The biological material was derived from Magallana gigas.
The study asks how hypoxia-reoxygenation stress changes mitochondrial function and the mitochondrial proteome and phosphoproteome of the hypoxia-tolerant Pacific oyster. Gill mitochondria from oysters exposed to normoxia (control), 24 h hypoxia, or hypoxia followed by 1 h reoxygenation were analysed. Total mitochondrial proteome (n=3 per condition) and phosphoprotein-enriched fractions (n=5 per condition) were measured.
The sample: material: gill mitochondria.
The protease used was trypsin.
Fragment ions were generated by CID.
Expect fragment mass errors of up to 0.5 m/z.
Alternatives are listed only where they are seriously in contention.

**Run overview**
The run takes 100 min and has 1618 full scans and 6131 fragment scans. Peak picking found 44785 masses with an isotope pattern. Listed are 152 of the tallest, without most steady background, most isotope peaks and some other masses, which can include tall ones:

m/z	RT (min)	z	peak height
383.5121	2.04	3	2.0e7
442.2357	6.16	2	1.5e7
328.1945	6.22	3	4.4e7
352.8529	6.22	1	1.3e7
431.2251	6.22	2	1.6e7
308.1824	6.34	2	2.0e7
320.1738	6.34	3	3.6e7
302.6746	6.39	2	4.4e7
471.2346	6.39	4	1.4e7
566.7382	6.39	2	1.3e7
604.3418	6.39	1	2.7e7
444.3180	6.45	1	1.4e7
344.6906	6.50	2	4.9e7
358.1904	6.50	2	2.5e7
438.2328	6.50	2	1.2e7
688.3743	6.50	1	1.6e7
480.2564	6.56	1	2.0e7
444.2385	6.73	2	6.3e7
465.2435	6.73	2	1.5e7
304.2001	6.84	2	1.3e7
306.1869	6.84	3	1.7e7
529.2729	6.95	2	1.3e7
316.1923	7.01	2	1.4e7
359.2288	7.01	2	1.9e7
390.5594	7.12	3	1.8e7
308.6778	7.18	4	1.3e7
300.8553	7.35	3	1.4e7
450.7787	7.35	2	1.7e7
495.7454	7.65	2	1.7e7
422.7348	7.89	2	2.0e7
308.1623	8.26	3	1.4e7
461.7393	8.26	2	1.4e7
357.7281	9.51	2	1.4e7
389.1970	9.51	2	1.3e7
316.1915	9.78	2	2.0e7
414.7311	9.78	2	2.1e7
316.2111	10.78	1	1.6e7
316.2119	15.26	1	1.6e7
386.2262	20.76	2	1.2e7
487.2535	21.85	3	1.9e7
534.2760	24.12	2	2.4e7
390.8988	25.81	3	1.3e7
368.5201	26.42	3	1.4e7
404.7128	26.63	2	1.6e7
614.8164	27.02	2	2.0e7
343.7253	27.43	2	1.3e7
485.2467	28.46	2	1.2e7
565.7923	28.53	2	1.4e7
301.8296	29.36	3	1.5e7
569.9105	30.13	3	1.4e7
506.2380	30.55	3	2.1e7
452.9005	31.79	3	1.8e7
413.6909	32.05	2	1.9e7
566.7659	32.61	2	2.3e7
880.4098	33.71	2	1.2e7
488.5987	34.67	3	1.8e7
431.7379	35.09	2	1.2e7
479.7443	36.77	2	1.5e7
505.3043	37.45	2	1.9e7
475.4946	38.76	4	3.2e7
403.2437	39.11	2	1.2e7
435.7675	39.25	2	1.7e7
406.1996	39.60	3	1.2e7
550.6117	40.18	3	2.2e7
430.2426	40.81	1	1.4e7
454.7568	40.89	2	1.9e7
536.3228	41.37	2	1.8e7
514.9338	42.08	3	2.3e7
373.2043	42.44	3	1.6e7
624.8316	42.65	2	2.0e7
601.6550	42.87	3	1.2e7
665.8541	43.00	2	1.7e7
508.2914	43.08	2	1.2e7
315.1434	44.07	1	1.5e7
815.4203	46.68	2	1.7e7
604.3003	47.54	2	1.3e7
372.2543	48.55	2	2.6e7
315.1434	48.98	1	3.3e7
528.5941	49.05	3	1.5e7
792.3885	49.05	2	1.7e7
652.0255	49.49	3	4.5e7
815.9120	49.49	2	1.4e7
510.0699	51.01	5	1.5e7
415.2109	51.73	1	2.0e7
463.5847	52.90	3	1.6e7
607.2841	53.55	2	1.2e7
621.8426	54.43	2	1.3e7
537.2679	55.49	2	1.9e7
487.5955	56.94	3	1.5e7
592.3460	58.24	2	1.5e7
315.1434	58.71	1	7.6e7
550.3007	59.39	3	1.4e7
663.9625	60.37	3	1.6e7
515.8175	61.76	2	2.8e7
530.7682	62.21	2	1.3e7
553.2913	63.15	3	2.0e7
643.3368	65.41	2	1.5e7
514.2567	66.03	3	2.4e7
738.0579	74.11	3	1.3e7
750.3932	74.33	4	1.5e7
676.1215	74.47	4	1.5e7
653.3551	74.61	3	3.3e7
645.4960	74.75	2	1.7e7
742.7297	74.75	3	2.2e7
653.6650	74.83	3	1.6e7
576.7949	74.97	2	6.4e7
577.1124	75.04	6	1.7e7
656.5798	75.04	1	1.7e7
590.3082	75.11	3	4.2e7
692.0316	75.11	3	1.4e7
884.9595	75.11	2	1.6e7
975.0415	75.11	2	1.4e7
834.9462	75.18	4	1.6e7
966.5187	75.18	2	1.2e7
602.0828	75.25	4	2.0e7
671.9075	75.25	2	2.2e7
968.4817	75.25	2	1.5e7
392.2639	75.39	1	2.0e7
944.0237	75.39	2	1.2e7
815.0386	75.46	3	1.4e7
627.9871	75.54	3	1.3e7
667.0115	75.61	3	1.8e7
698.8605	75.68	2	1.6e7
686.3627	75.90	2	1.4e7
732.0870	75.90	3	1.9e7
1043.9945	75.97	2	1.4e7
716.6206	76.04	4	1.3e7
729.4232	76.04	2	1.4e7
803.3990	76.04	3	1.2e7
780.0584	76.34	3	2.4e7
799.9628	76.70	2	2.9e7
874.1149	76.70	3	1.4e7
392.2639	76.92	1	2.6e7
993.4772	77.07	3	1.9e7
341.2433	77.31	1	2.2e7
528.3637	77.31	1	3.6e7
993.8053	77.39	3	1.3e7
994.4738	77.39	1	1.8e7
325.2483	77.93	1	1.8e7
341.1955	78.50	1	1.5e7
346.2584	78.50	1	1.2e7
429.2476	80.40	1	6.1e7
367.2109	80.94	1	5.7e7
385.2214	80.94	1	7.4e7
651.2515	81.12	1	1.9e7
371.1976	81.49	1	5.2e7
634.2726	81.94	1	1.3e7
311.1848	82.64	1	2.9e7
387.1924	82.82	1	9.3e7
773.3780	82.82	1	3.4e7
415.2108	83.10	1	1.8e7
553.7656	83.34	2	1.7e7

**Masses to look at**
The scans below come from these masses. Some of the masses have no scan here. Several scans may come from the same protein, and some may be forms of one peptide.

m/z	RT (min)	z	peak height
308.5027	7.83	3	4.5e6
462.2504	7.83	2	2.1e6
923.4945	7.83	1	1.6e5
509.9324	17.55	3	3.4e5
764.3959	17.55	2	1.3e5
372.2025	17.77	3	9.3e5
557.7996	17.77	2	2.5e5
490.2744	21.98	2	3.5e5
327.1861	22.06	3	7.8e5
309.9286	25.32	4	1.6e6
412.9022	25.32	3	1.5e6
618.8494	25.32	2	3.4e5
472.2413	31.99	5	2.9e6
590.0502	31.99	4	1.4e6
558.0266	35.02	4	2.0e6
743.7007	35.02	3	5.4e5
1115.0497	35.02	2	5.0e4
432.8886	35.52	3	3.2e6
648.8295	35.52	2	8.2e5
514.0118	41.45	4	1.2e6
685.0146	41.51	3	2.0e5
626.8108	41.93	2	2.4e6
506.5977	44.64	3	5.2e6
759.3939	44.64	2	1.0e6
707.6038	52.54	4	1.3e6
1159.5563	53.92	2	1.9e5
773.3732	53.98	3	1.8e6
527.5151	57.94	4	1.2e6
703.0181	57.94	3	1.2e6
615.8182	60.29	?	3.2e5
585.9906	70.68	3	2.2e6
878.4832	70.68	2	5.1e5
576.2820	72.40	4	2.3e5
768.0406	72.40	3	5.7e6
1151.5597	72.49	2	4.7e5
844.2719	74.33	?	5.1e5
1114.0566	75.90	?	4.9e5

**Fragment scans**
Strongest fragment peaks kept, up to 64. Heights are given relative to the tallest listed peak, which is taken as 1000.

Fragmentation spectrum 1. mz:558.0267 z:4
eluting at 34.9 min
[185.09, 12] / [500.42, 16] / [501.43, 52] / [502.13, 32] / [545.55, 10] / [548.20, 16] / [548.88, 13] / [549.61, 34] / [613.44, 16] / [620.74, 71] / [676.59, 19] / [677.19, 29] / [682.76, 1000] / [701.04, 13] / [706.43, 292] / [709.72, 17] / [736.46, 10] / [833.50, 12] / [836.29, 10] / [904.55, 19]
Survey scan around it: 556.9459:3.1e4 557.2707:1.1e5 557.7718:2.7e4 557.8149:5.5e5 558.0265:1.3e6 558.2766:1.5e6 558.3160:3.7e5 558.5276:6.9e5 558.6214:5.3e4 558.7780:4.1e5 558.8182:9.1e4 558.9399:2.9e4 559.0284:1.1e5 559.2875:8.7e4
Assignment: LAGELHQEQENYKNAESLR
Probability correct: 90%
Close rivals: none
Peak labels: 620.74 y15³⁺ | 682.76 y17³⁺ | 706.43 y18³⁺ or b12²⁺

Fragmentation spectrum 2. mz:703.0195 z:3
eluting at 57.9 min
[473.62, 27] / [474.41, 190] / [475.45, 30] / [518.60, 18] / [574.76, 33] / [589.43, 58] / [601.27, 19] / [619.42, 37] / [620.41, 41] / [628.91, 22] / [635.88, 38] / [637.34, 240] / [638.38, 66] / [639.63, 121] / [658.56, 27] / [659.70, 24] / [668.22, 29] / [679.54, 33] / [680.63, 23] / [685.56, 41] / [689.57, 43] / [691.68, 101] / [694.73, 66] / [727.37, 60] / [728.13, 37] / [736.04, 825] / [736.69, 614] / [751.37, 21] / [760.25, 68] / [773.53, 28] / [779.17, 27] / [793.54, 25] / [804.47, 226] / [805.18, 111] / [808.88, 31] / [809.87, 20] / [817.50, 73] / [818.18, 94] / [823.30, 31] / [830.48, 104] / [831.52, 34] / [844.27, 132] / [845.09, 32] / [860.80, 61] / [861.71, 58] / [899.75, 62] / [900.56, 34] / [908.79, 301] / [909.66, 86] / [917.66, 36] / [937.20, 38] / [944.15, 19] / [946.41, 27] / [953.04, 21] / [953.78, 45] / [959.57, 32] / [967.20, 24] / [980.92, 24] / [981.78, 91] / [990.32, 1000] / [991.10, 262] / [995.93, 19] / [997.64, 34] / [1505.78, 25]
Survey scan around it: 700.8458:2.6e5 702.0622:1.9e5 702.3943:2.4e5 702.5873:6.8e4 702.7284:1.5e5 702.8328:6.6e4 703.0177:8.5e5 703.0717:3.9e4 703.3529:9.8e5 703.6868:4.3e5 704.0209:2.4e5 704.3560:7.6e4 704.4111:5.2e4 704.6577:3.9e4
Assignment: KYETDIRELEGALDNANR
Probability correct: 99%
Close rivals: none
Peak labels: 474.41 y4 | 475.45 y4 iso1 | 589.43 y5 | 619.42 b5-H2O | 620.41 b5-NH3 | 637.34 b5 | 638.38 b5 iso1 | 639.63 b10²⁺ | 668.22 b11²⁺ | 679.54 y12²⁺ | 736.04 y13²⁺ | 760.25 b13²⁺ | 773.53 y7 | 793.54 y14²⁺ | 817.50 b14²⁺ | 830.48 y8 | 831.52 y8 iso1 | 844.27 y15²⁺ | 908.79 y16²⁺ | 959.57 y9 | 967.20 b17²⁺ | 990.32 y17²⁺

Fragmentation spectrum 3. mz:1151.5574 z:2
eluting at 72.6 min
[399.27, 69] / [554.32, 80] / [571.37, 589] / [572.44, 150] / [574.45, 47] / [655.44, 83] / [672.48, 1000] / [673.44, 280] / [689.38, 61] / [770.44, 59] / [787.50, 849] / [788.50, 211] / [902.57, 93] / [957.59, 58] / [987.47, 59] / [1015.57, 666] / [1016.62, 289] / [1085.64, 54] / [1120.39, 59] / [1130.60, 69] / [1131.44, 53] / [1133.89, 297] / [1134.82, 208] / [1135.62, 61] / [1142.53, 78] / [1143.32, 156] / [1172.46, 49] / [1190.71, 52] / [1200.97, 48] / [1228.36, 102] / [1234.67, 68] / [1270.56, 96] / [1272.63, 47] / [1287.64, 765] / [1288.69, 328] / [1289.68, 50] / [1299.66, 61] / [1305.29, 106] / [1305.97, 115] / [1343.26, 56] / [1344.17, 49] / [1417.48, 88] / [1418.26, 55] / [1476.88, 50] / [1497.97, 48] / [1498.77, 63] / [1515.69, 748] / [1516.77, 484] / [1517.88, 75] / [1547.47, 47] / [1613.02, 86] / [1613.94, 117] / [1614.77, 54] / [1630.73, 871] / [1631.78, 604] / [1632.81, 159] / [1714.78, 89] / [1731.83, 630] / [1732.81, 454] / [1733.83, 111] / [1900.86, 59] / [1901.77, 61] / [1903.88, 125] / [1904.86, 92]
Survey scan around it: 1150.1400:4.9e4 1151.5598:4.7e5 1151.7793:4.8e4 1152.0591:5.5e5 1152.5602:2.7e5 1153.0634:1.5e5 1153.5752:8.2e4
Assignment: RLEGDIAAMQSDLDDALNAQR
Probability correct: 99%
Close rivals: none
Peak labels: 399.27 b3 | 554.32 b5-NH3 | 571.37 b5 | 572.44 b5 iso1 | 655.44 y6-NH3 | 672.48 y6 | 673.44 y6 iso1 | 770.44 y7-NH3 | 787.50 y7 | 788.50 y7 iso1 | 902.57 y8 | 957.59 b9 | 1015.57 y9 | 1016.62 y9 iso1 | 1085.64 b10 | 1130.60 y10 | 1131.44 y10 iso1 | 1142.53 p-H2O²⁺ | 1172.46 b11 | 1270.56 b12-NH3 | 1287.64 b12 | 1288.69 b12 iso1 | 1498.77 b14-NH3 | 1515.69 b14 | 1516.77 b14 iso1 | 1630.73 b15 | 1631.78 b15 iso1 | 1714.78 y16-NH3 | 1731.83 y16 | 1732.81 y16 iso1 | 1900.86 a18 | 1903.88 y18 | 1904.86 y18 iso1

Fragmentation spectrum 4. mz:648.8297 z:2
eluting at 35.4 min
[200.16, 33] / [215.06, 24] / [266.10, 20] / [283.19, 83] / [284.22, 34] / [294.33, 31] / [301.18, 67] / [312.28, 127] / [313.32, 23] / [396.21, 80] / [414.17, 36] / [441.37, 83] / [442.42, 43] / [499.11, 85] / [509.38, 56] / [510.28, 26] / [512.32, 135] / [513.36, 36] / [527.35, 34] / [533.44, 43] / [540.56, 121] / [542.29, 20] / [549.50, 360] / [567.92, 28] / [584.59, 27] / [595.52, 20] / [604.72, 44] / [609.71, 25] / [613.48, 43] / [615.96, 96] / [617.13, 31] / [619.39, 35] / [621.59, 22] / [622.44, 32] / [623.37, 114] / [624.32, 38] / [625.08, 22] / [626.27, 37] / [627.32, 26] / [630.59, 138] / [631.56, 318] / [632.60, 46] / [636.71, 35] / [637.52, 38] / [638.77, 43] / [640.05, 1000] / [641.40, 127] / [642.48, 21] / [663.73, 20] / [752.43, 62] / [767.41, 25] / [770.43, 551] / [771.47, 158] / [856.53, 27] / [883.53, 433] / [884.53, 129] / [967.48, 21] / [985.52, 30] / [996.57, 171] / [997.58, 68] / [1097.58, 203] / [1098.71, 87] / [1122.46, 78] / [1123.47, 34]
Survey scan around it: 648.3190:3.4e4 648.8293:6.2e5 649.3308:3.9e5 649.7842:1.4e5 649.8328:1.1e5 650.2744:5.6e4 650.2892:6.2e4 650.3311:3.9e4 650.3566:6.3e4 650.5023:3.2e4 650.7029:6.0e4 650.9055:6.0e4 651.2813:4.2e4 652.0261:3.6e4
Assignment: AQTLIEEAEHR
Probability correct: 99%
Close rivals: none
Peak labels: 200.16 b2 | 283.19 b3-H2O | 294.33 y2-H2O | 301.18 b3 | 312.28 y2 | 396.21 b4-H2O | 414.17 b4 | 441.37 y3 | 499.11 y8²⁺ | 509.38 b5-H2O | 512.32 y4 | 513.36 y4 iso1 | 527.35 b5 | 540.56 y9-H2O²⁺ | 549.50 y9²⁺ | 613.48 y10²⁺ | 623.37 y5-H2O | 640.05 p-H2O²⁺ | 641.40 y5 | 642.48 y5 iso1 | 752.43 y6-H2O | 767.41 b7-H2O | 770.43 y6 | 771.47 y6 iso1 | 856.53 b8 | 883.53 y7 | 884.53 y7 iso1 | 967.48 b9-H2O | 985.52 b9 | 996.57 y8 | 997.58 y8 iso1 | 1097.58 y9 | 1098.71 y9 iso1 | 1122.46 b10 | 1123.47 b10 iso1

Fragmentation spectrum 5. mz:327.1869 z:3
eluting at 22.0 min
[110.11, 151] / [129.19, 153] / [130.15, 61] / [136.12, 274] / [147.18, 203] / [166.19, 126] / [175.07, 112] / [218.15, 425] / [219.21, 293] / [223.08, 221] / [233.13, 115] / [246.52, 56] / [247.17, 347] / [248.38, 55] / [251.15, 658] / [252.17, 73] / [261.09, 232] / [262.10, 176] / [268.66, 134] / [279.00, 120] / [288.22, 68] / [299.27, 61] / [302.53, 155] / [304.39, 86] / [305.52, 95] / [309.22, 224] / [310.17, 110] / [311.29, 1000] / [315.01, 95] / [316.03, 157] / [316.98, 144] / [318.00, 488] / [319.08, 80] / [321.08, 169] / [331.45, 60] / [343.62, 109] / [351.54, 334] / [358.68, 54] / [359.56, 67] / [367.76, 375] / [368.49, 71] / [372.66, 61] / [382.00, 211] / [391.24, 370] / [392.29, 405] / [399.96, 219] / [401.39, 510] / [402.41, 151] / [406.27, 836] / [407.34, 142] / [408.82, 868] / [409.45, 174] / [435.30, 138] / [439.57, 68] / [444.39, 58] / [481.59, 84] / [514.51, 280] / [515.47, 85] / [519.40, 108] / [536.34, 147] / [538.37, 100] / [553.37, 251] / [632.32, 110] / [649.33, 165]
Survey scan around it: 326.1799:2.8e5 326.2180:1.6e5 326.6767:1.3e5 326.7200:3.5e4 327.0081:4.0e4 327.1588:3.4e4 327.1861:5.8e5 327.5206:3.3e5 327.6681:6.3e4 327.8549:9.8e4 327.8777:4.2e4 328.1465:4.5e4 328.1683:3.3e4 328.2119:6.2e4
Assignment: YDKELLAK
Probability correct: 99%
Close rivals: none
Peak labels: 136.12 Y immonium | 147.18 y1 | 218.15 y2 | 251.15 a2 | 261.09 b2-H2O | 268.66 b4²⁺ | 279.00 b2 | 351.54 y6²⁺ | 372.66 b6-H2O²⁺ | 382.00 b6²⁺ | 408.82 y7²⁺ | 444.39 y4 | 536.34 b4 | 649.33 b5

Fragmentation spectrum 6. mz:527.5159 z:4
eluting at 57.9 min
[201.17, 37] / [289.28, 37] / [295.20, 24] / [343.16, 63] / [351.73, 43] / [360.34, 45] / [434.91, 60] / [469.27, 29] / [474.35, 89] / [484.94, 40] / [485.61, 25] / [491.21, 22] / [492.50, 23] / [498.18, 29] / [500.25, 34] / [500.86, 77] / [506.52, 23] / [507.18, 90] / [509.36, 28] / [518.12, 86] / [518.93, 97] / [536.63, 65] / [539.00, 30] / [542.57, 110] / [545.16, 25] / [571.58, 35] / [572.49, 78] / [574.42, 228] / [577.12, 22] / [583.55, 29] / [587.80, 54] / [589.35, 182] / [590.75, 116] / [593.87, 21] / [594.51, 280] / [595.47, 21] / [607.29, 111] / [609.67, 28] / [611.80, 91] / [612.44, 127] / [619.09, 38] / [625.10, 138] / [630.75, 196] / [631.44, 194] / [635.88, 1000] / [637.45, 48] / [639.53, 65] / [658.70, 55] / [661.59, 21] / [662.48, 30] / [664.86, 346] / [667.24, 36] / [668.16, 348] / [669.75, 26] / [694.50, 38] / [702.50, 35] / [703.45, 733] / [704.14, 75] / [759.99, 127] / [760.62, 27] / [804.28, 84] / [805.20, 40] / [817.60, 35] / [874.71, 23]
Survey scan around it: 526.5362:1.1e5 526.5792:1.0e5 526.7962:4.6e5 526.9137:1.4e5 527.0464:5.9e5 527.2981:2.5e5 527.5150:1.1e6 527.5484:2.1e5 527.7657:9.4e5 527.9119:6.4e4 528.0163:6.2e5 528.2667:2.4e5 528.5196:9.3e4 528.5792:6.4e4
Same neutral mass as scan 2, at another charge and at about the same time. The peaks in common include scan 2's b11²⁺, b13²⁺, b14²⁺, y4 and y5.
Assignment: KYETDIRELEGALDNANR
Probability correct: 99%
Close rivals: none
Peak labels: 289.28 y2 | 360.34 y3 | 474.35 y4 | 507.18 b13³⁺ | 518.12 b8²⁺ | 589.35 y5 | 607.29 b16³⁺ | 630.75 b10-H2O²⁺ or b10-NH3²⁺ | 668.16 b11²⁺ | 702.50 y6 | 703.45 b12²⁺ | 759.99 b13²⁺ | 817.60 b14²⁺

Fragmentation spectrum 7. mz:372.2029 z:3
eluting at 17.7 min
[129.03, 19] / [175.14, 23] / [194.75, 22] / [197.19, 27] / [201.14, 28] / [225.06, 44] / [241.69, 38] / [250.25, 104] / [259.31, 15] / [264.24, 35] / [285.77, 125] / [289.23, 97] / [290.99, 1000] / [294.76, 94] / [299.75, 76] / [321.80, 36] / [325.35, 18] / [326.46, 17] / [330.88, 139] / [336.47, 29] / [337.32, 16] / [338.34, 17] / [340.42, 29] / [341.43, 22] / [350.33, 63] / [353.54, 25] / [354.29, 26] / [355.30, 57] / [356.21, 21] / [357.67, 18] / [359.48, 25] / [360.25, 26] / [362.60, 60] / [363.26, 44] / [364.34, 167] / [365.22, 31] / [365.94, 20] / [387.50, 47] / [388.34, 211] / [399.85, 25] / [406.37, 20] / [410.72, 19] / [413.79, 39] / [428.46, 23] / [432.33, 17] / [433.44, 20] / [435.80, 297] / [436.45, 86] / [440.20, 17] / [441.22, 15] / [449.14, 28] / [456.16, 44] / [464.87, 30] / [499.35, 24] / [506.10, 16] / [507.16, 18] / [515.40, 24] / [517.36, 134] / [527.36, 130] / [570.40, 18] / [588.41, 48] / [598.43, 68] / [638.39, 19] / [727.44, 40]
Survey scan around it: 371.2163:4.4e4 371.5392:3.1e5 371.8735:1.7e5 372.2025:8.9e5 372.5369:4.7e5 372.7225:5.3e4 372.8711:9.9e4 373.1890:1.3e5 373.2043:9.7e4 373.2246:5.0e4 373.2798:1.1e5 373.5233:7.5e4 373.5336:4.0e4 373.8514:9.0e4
Assignment: ADRLAAEVNR
Probability correct: 99%
Close rivals: none
Peak labels: 175.14 y1 | 264.24 b5²⁺ | 285.77 y5-H2O²⁺ | 289.23 y2 | 290.99 b6-H2O²⁺ | 294.76 y5²⁺ | 299.75 b6²⁺ | 364.34 b7²⁺ | 388.34 y3 | 413.79 b8²⁺ | 464.87 y8²⁺ | 517.36 y4 | 527.36 b5 | 588.41 y5 | 598.43 b6 | 727.44 b7

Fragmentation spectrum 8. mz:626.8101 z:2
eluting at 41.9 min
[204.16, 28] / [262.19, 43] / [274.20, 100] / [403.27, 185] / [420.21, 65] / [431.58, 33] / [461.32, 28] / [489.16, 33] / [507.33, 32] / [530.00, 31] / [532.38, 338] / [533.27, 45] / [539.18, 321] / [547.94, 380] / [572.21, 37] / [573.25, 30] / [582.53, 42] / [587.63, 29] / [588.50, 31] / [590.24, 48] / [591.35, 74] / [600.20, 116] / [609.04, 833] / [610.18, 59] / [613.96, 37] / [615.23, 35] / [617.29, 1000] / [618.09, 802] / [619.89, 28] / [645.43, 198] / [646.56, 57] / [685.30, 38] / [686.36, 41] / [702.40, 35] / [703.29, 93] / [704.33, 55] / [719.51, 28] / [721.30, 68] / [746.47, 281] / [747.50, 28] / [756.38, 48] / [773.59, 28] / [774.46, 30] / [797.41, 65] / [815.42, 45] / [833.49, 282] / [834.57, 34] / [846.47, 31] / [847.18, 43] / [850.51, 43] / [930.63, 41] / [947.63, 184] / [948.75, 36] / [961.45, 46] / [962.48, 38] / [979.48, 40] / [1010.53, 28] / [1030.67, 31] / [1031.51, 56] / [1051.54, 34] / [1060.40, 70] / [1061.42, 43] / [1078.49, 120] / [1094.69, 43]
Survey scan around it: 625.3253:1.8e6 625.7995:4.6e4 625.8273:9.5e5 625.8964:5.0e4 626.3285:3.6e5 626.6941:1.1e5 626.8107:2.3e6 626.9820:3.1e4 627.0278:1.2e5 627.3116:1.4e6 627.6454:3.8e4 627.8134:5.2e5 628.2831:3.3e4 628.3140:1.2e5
Assignment: ASFNSTLEEVR
Probability correct: 99%
Close rivals: none
Peak labels: 274.20 y2 | 403.27 y3 | 420.21 b4 | 489.16 b5-H2O | 507.33 b5 | 532.38 y4 | 533.27 y4 iso1 | 547.94 y9²⁺ | 590.24 b6-H2O | 645.43 y5 | 646.56 y5 iso1 | 703.29 b7-H2O | 721.30 b7 | 746.47 y6 | 747.50 y6 iso1 | 815.42 y7-H2O | 833.49 y7 | 834.57 y7 iso1 | 850.51 b8 | 947.63 y8 | 948.75 y8 iso1 | 961.45 b9-H2O | 979.48 b9 | 1078.49 b10 | 1094.69 y9

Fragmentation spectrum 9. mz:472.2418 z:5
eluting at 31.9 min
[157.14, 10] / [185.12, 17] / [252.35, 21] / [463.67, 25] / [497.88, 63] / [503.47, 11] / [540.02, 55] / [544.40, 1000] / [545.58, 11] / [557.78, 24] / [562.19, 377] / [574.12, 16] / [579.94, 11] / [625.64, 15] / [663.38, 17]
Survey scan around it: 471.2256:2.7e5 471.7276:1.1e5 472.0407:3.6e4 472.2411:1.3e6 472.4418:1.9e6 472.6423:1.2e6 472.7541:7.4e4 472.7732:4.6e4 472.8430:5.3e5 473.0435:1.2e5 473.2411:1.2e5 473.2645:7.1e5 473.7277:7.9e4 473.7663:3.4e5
Assignment: LAGELHQEQENYKNAESLRK
Probability correct: 90%
Close rivals: none
Peak labels: 252.35 y4²⁺

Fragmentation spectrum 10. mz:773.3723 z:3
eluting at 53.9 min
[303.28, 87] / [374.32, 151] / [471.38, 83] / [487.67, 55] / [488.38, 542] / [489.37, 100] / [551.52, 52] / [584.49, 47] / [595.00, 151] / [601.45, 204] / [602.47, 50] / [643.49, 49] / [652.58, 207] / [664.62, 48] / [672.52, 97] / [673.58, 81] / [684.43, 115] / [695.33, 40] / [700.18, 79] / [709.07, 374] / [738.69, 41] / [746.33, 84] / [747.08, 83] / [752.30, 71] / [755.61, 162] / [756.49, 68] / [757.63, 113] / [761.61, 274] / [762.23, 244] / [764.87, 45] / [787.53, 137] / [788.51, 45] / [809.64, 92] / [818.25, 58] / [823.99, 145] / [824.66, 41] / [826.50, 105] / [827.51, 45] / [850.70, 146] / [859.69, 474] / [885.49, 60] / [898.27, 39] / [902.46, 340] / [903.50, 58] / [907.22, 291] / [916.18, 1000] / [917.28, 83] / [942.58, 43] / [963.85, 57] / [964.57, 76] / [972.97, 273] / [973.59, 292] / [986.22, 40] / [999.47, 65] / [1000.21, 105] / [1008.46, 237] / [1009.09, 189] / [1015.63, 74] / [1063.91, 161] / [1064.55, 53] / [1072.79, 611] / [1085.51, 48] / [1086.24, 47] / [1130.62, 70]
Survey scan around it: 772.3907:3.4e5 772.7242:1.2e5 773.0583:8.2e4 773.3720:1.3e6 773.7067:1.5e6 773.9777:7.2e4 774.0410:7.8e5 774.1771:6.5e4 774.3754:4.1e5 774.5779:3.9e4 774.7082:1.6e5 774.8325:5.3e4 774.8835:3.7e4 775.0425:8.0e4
Against scan 3, the neutral mass is about 15.99 Da heavier. Shared peaks include scan 3's y6, y7, y8, y9 and y10. Shifted by that mass: that scan's b9 to 973.59.
Assignment: RLEGDIAAM(ox)QSDLDDALNAQR
Probability correct: 99%
Close rivals: none
Peak labels: 303.28 y2 | 374.32 y3 | 471.38 y4-NH3 | 488.38 y4 | 489.37 y4 iso1 | 551.52 b10²⁺ | 584.49 y5-NH3 | 595.00 b11²⁺ | 601.45 y5 | 602.47 y5 iso1 | 643.49 b12-H2O²⁺ | 652.58 b12²⁺ | 672.52 y6 | 684.43 b6 | 709.07 b13²⁺ | 755.61 b7 | 756.49 b7 iso1 | 757.63 b14-H2O²⁺ | 787.53 y7 | 788.51 y7 iso1 | 823.99 b15²⁺ | 826.50 b8 | 827.51 b8 iso1 | 850.70 b16-H2O²⁺ | 859.69 b16²⁺ | 885.49 y8-NH3 | 902.46 y8 | 903.50 y8 iso1 | 907.22 b17-H2O²⁺ | 916.18 b17²⁺ | 972.97 b18²⁺ | 973.59 b9 | 1008.46 b19²⁺ | 1015.63 y9 | 1072.79 b20²⁺ | 1130.62 y10

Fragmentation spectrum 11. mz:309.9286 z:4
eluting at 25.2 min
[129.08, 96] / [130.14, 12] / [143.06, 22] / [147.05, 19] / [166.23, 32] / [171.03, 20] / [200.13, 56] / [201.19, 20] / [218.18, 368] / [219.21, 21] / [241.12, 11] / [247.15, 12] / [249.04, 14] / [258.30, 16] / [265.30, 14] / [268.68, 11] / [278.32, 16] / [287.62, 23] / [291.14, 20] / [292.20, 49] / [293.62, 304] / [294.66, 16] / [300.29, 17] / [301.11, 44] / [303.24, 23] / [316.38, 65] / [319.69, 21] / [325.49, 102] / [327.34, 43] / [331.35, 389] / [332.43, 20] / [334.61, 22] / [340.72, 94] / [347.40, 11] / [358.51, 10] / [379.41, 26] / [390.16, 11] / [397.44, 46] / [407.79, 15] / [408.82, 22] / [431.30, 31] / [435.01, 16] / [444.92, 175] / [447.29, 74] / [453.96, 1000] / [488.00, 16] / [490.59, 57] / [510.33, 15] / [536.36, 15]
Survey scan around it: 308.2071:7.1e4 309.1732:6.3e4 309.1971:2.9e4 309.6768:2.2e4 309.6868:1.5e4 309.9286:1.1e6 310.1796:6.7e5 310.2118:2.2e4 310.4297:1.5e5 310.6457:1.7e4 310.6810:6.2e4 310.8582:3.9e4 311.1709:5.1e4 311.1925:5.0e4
Relative to scan 5, this peptide measures about 257.15 Da heavier. Recurring here: that scan's y2 and y7²⁺. Shifted by that mass, divided by the ion's charge: scan 5's b4²⁺ to 397.44 (b6²⁺ here).
Assignment: TRYDKELLAK
Probability correct: 99%
Close rivals: none
Peak labels: 129.08 y1-H2O | 200.13 y2-H2O | 218.18 y2 | 331.35 y3 | 340.72 b8³⁺ | 397.44 b6²⁺ | 408.82 y7²⁺ | 444.92 b7-H2O²⁺ | 453.96 b7²⁺

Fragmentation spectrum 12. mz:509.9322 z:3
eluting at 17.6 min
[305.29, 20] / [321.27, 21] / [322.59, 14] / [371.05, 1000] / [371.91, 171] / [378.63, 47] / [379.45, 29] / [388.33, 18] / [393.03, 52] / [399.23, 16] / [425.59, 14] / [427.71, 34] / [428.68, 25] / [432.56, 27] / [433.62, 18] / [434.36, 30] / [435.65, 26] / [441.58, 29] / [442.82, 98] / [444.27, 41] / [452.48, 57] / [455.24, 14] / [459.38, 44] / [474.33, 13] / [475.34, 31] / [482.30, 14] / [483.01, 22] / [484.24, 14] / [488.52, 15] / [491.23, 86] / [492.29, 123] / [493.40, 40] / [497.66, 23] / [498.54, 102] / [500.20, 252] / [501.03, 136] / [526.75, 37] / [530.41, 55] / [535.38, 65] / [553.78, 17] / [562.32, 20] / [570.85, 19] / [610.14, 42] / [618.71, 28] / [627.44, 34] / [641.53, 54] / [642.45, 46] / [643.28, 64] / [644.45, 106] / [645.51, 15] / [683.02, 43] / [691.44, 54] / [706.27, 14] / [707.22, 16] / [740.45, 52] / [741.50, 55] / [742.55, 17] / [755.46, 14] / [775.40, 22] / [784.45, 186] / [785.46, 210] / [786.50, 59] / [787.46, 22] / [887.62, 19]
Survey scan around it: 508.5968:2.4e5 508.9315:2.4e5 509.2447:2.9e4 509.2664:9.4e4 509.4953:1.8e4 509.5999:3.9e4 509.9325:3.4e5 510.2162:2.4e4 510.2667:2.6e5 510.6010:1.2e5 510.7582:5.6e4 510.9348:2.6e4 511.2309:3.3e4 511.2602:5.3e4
Assignment: NRQLENENAALQK
Probability correct: 99%
Close rivals: none
Peak labels: 371.05 a3 | 442.82 b7²⁺ | 444.27 y8²⁺ | 459.38 y4 | 530.41 y5 | 535.38 b9²⁺ | 641.53 b5 | 644.45 y6 | 645.51 y6 iso1 | 691.44 b12²⁺

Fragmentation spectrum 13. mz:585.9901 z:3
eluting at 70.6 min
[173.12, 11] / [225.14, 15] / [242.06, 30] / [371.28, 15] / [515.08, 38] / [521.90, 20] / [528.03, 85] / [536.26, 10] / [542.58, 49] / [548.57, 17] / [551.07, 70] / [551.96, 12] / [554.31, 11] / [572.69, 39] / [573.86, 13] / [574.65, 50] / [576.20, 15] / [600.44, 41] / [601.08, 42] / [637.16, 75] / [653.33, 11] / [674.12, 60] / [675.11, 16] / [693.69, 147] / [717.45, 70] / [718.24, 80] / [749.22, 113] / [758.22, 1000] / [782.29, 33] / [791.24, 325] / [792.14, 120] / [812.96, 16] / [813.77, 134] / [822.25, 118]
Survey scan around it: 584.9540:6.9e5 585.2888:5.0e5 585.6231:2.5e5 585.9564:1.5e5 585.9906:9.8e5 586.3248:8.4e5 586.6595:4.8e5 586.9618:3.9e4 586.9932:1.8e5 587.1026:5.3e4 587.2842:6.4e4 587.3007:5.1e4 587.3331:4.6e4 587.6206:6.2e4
Assignment: IQELEDLLEQTRLR
Probability correct: 99%
Close rivals: none
Peak labels: 242.06 b2 | 515.08 y8²⁺ | 572.69 y9²⁺ | 637.16 y10²⁺ | 693.69 y11²⁺ | 749.22 y12-H2O²⁺ or y12-NH3²⁺ | 758.22 y12²⁺ | 791.24 b13²⁺ | 813.77 y13-NH3²⁺ | 822.25 y13²⁺

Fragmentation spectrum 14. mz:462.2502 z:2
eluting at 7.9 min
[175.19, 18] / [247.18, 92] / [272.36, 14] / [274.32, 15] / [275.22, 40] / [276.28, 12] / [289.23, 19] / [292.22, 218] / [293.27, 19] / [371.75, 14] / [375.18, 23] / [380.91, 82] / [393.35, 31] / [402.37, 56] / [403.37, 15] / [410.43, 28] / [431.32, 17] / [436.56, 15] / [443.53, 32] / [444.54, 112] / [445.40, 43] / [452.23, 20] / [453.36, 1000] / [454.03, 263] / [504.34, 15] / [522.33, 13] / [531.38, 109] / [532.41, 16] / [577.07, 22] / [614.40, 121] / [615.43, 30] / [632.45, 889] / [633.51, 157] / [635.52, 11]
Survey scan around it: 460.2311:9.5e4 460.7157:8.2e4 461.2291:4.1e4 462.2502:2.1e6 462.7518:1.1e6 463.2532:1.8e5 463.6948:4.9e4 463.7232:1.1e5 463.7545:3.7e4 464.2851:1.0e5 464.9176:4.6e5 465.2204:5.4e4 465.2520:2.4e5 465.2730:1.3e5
Assignment: YKTEINR
Probability correct: 99%
Close rivals: none
Peak labels: 275.22 b2-NH3 | 292.22 b2 | 380.91 y6²⁺ | 393.35 b3 | 402.37 y3 | 403.37 y3 iso1 | 453.36 p-H2O²⁺ | 531.38 y4 | 532.41 y4 iso1 | 614.40 y5-H2O | 632.45 y5 | 633.51 y5 iso1

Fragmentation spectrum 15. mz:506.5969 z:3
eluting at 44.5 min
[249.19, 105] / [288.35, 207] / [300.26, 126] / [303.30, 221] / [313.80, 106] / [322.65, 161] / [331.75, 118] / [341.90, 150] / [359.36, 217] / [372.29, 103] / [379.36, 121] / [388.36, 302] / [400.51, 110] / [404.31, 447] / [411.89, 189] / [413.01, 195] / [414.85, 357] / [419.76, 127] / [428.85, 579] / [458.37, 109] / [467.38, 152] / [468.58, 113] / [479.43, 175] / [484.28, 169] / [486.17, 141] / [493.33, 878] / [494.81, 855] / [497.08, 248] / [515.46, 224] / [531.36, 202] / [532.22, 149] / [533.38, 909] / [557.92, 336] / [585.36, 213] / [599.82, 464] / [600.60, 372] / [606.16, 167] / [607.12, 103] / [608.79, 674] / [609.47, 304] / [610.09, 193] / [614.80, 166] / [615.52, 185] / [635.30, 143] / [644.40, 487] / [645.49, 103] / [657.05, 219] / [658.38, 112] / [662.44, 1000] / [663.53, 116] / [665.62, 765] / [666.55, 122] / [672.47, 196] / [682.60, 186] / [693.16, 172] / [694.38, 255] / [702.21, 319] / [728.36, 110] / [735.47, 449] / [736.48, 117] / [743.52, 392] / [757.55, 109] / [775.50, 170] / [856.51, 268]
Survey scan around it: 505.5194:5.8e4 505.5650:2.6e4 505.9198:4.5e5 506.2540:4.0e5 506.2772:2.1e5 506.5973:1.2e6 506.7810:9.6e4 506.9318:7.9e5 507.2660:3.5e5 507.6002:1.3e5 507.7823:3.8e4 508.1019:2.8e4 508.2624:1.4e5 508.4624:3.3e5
Assignment: VKDLESALEETQR
Probability correct: 99%
Close rivals: none
Peak labels: 303.30 y2 | 372.29 b7²⁺ | 388.36 y6²⁺ | 404.31 y3 | 428.85 b8²⁺ | 467.38 y8²⁺ | 493.33 b9²⁺ | 533.38 y4 | 557.92 b10²⁺ | 585.36 b5 | 608.79 b11²⁺ | 662.44 y5 | 663.53 y5 iso1 | 672.47 b6 or b12²⁺ | 743.52 b7 | 775.50 y6 | 856.51 b8

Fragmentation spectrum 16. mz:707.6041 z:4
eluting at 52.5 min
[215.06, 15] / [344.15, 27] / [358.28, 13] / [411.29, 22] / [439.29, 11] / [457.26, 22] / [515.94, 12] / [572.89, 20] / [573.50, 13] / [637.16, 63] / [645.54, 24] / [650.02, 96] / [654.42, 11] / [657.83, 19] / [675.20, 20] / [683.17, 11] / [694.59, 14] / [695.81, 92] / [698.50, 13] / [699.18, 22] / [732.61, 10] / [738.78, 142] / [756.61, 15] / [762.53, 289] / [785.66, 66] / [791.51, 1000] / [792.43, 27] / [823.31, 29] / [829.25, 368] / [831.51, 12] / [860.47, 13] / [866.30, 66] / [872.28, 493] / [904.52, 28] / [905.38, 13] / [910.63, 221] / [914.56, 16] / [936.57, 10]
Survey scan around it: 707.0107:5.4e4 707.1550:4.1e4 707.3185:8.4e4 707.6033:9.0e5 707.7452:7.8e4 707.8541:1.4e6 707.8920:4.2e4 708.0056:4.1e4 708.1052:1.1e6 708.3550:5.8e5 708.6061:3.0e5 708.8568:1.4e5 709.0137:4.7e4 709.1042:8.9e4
Assignment: VDELSAENAQLRNN(deam)KHALEQEVYR
Probability correct: 30%
Close rivals: VDELSAENAQLRN(deam)NKHALEQEVYR [25%]; VDELSAEN(deam)AQLRNNKHALEQEVYR [25%]
Too few site-determining ions to place the modification firmly.
Peak labels (top candidate): 344.15 b3 | 457.26 b4 | 637.16 y10²⁺ | 695.81 y17³⁺ | 738.78 y18³⁺ | 762.53 y19³⁺ | 791.51 y20³⁺ | 823.31 y6 | 829.25 y13²⁺

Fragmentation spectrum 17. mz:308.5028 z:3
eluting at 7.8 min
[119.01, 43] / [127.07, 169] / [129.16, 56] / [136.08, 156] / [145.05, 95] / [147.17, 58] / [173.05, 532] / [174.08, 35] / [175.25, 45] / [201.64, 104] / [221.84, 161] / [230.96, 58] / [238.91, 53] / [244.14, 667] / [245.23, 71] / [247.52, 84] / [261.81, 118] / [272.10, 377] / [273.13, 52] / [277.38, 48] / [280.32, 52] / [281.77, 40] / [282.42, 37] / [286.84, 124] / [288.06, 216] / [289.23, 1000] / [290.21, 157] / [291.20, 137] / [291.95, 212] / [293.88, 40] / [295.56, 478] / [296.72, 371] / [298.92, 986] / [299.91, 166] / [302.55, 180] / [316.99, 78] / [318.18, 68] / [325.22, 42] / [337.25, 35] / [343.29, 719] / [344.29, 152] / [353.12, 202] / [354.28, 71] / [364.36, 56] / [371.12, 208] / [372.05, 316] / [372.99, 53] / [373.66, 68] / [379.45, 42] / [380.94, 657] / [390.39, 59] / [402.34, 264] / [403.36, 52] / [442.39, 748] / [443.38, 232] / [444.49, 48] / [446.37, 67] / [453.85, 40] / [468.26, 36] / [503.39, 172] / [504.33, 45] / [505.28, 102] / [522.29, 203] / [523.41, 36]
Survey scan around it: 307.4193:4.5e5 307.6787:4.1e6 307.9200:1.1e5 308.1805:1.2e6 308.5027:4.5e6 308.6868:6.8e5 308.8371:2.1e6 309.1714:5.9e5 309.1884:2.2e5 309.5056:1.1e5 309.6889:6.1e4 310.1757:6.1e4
Assignment: YKTEINR
Probability correct: 90%
Close rivals: none
Peak labels: 136.08 Y immonium | 175.25 y1 | 201.64 y3²⁺ | 261.81 b4²⁺ | 289.23 y2 | 302.55 p-H2O³⁺ | 380.94 y6²⁺ | 402.34 y3 | 403.36 y3 iso1 | 522.29 b4 | 523.41 b4 iso1

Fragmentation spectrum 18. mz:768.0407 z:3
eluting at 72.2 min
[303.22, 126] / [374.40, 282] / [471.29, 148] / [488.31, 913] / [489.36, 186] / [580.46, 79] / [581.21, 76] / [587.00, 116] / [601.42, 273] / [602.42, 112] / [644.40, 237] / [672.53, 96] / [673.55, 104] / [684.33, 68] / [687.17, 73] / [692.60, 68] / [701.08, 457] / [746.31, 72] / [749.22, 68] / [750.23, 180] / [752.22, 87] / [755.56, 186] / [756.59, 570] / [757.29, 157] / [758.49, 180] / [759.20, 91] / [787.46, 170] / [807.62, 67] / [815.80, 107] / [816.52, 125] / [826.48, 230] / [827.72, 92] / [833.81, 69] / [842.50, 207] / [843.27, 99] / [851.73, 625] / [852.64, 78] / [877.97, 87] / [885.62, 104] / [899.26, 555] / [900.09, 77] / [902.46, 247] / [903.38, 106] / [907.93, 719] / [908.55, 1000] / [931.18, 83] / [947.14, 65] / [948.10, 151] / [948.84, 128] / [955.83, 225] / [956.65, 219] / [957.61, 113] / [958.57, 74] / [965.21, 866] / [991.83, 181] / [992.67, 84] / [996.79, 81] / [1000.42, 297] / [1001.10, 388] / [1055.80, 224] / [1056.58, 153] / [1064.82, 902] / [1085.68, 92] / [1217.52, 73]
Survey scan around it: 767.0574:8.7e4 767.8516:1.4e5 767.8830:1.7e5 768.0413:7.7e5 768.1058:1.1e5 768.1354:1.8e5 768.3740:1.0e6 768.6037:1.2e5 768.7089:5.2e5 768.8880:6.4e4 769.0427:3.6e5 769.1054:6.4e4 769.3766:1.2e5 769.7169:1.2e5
Same neutral mass as scan 3, in a different charge state and at about the same time. The peaks in common include that scan's b10, y6, y7 and y8.
Assignment: RLEGDIAAMQSDLDDALNAQR
Probability correct: 99%
Close rivals: none
Peak labels: 303.22 y2 | 374.40 y3 | 471.29 y4-NH3 | 488.31 y4 | 489.36 y4 iso1 | 587.00 b11²⁺ | 601.42 y5 | 602.42 y5 iso1 | 644.40 b12²⁺ | 672.53 y6 | 673.55 y12²⁺ | 684.33 b6 | 701.08 b13²⁺ | 755.56 b7 | 758.49 b14²⁺ | 787.46 y7 | 815.80 b15²⁺ | 826.48 b8 | 842.50 b16-H2O²⁺ | 851.73 b16²⁺ | 899.26 b17-H2O²⁺ | 902.46 y8 | 903.38 y8 iso1 | 907.93 b17²⁺ | 965.21 b18²⁺ | 1000.42 b19²⁺ | 1064.82 b20²⁺ | 1085.68 b10 | 1217.52 y11

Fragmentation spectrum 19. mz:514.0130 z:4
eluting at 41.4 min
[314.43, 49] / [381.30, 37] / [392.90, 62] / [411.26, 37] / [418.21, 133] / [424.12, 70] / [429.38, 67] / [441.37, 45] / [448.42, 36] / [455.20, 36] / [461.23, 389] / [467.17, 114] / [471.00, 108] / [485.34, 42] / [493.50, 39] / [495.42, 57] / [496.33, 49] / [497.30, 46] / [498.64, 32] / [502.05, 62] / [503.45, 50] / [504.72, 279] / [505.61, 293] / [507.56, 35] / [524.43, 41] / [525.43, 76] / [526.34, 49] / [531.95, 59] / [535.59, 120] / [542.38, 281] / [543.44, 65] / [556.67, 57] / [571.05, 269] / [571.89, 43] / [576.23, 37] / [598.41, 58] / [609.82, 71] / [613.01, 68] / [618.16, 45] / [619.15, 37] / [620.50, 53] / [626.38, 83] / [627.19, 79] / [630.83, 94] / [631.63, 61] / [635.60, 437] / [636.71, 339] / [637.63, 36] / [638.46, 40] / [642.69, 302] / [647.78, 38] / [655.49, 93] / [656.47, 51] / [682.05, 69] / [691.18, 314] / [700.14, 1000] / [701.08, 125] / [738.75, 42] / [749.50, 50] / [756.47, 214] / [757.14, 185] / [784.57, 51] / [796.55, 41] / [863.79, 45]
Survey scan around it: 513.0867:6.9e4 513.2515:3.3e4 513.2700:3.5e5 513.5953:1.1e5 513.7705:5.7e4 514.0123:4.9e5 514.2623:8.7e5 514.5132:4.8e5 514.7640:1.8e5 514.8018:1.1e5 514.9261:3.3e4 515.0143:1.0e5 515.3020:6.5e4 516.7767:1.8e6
Assignment: KAQTLIEEAEHRADNAEK
Probability correct: 99%
Close rivals: none
Peak labels: 429.38 b4 | 461.23 y4 | 467.17 y12³⁺ | 471.00 y8²⁺ | 504.72 y13³⁺ | 535.59 y9²⁺ | 542.38 b5 | 543.44 b5 iso1 | 571.05 y10²⁺ | 635.60 y11²⁺ | 642.69 y17³⁺ | 655.49 b6 | 656.47 b6 iso1 | 700.14 y12²⁺ | 756.47 y13²⁺ or a7 | 784.57 b7

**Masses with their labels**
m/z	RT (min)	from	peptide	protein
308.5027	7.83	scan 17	YKTEINR	Paramyosin (K1QTC1)
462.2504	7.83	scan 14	YKTEINR	Paramyosin (K1QTC1)
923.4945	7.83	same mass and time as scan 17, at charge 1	YKTEINR	Paramyosin (K1QTC1)
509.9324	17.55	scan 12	NRQLENENAALQK	Paramyosin (K1QTC1)
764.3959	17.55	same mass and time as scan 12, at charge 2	NRQLENENAALQK	Paramyosin (K1QTC1)
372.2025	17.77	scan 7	ADRLAAEVNR	Paramyosin (K1QTC1)
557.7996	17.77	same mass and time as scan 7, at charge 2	ADRLAAEVNR	Paramyosin (K1QTC1)
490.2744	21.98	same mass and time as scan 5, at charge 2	YDKELLAK	Paramyosin (K1QTC1)
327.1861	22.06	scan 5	YDKELLAK	Paramyosin (K1QTC1)
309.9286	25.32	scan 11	TRYDKELLAK	Paramyosin (K1QTC1)
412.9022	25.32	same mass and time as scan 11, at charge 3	TRYDKELLAK	Paramyosin (K1QTC1)
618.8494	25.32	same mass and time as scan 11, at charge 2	TRYDKELLAK	Paramyosin (K1QTC1)
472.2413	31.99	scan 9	LAGELHQEQENYKNAESLRK	Paramyosin (K1QTC1)
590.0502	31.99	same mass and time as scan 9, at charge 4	LAGELHQEQENYKNAESLRK	Paramyosin (K1QTC1)
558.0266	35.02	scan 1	LAGELHQEQENYKNAESLR	Paramyosin (K1QTC1)
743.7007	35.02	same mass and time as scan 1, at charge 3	LAGELHQEQENYKNAESLR	Paramyosin (K1QTC1)
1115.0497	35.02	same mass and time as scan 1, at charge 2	LAGELHQEQENYKNAESLR	Paramyosin (K1QTC1)
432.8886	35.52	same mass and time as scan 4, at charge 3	AQTLIEEAEHR	Paramyosin (K1QTC1)
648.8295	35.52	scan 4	AQTLIEEAEHR	Paramyosin (K1QTC1)
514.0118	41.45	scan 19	KAQTLIEEAEHRADNAEK	Paramyosin (K1QTC1)
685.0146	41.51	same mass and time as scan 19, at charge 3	KAQTLIEEAEHRADNAEK	Paramyosin (K1QTC1)
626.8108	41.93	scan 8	ASFNSTLEEVR	Cytochrome c oxidase subunit 4 (A0A8W8JWL7)
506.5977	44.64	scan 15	VKDLESALEETQR	Paramyosin (K1QTC1)
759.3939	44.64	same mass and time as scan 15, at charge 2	VKDLESALEETQR	Paramyosin (K1QTC1)
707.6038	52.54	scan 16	VDELSAENAQLRNN(deam)KHALEQEVYR (site uncertain)	Paramyosin (K1QTC1)
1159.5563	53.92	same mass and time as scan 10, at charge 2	RLEGDIAAM(ox)QSDLDDALNAQR	Paramyosin (K1QTC1)
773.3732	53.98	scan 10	RLEGDIAAM(ox)QSDLDDALNAQR	Paramyosin (K1QTC1)
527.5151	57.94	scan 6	KYETDIRELEGALDNANR	Paramyosin (K1QTC1)
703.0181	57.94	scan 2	KYETDIRELEGALDNANR	Paramyosin (K1QTC1)
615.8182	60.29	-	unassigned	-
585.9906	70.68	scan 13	IQELEDLLEQTRLR	Paramyosin (K1QTC1)
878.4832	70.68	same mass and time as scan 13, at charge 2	IQELEDLLEQTRLR	Paramyosin (K1QTC1)
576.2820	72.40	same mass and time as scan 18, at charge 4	RLEGDIAAMQSDLDDALNAQR	Paramyosin (K1QTC1)
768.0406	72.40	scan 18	RLEGDIAAMQSDLDDALNAQR	Paramyosin (K1QTC1)
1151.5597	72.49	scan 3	RLEGDIAAMQSDLDDALNAQR	Paramyosin (K1QTC1)
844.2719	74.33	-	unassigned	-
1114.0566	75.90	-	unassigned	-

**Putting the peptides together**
- Scans 1, 2, 3, 4, 5, 6, 7, 9, 10, 11, 12, 13, 14, 15, 16, 17, 18 and 19: 14 peptides of Paramyosin (CGI_10001653, K1QTC1, Magallana gigas). These scans cover residues 352-361, 376-389, 425-437, 439-462, 587-593, 597-614, 630-642, 709-729, 735-764 and 811-828 of its 851 residues.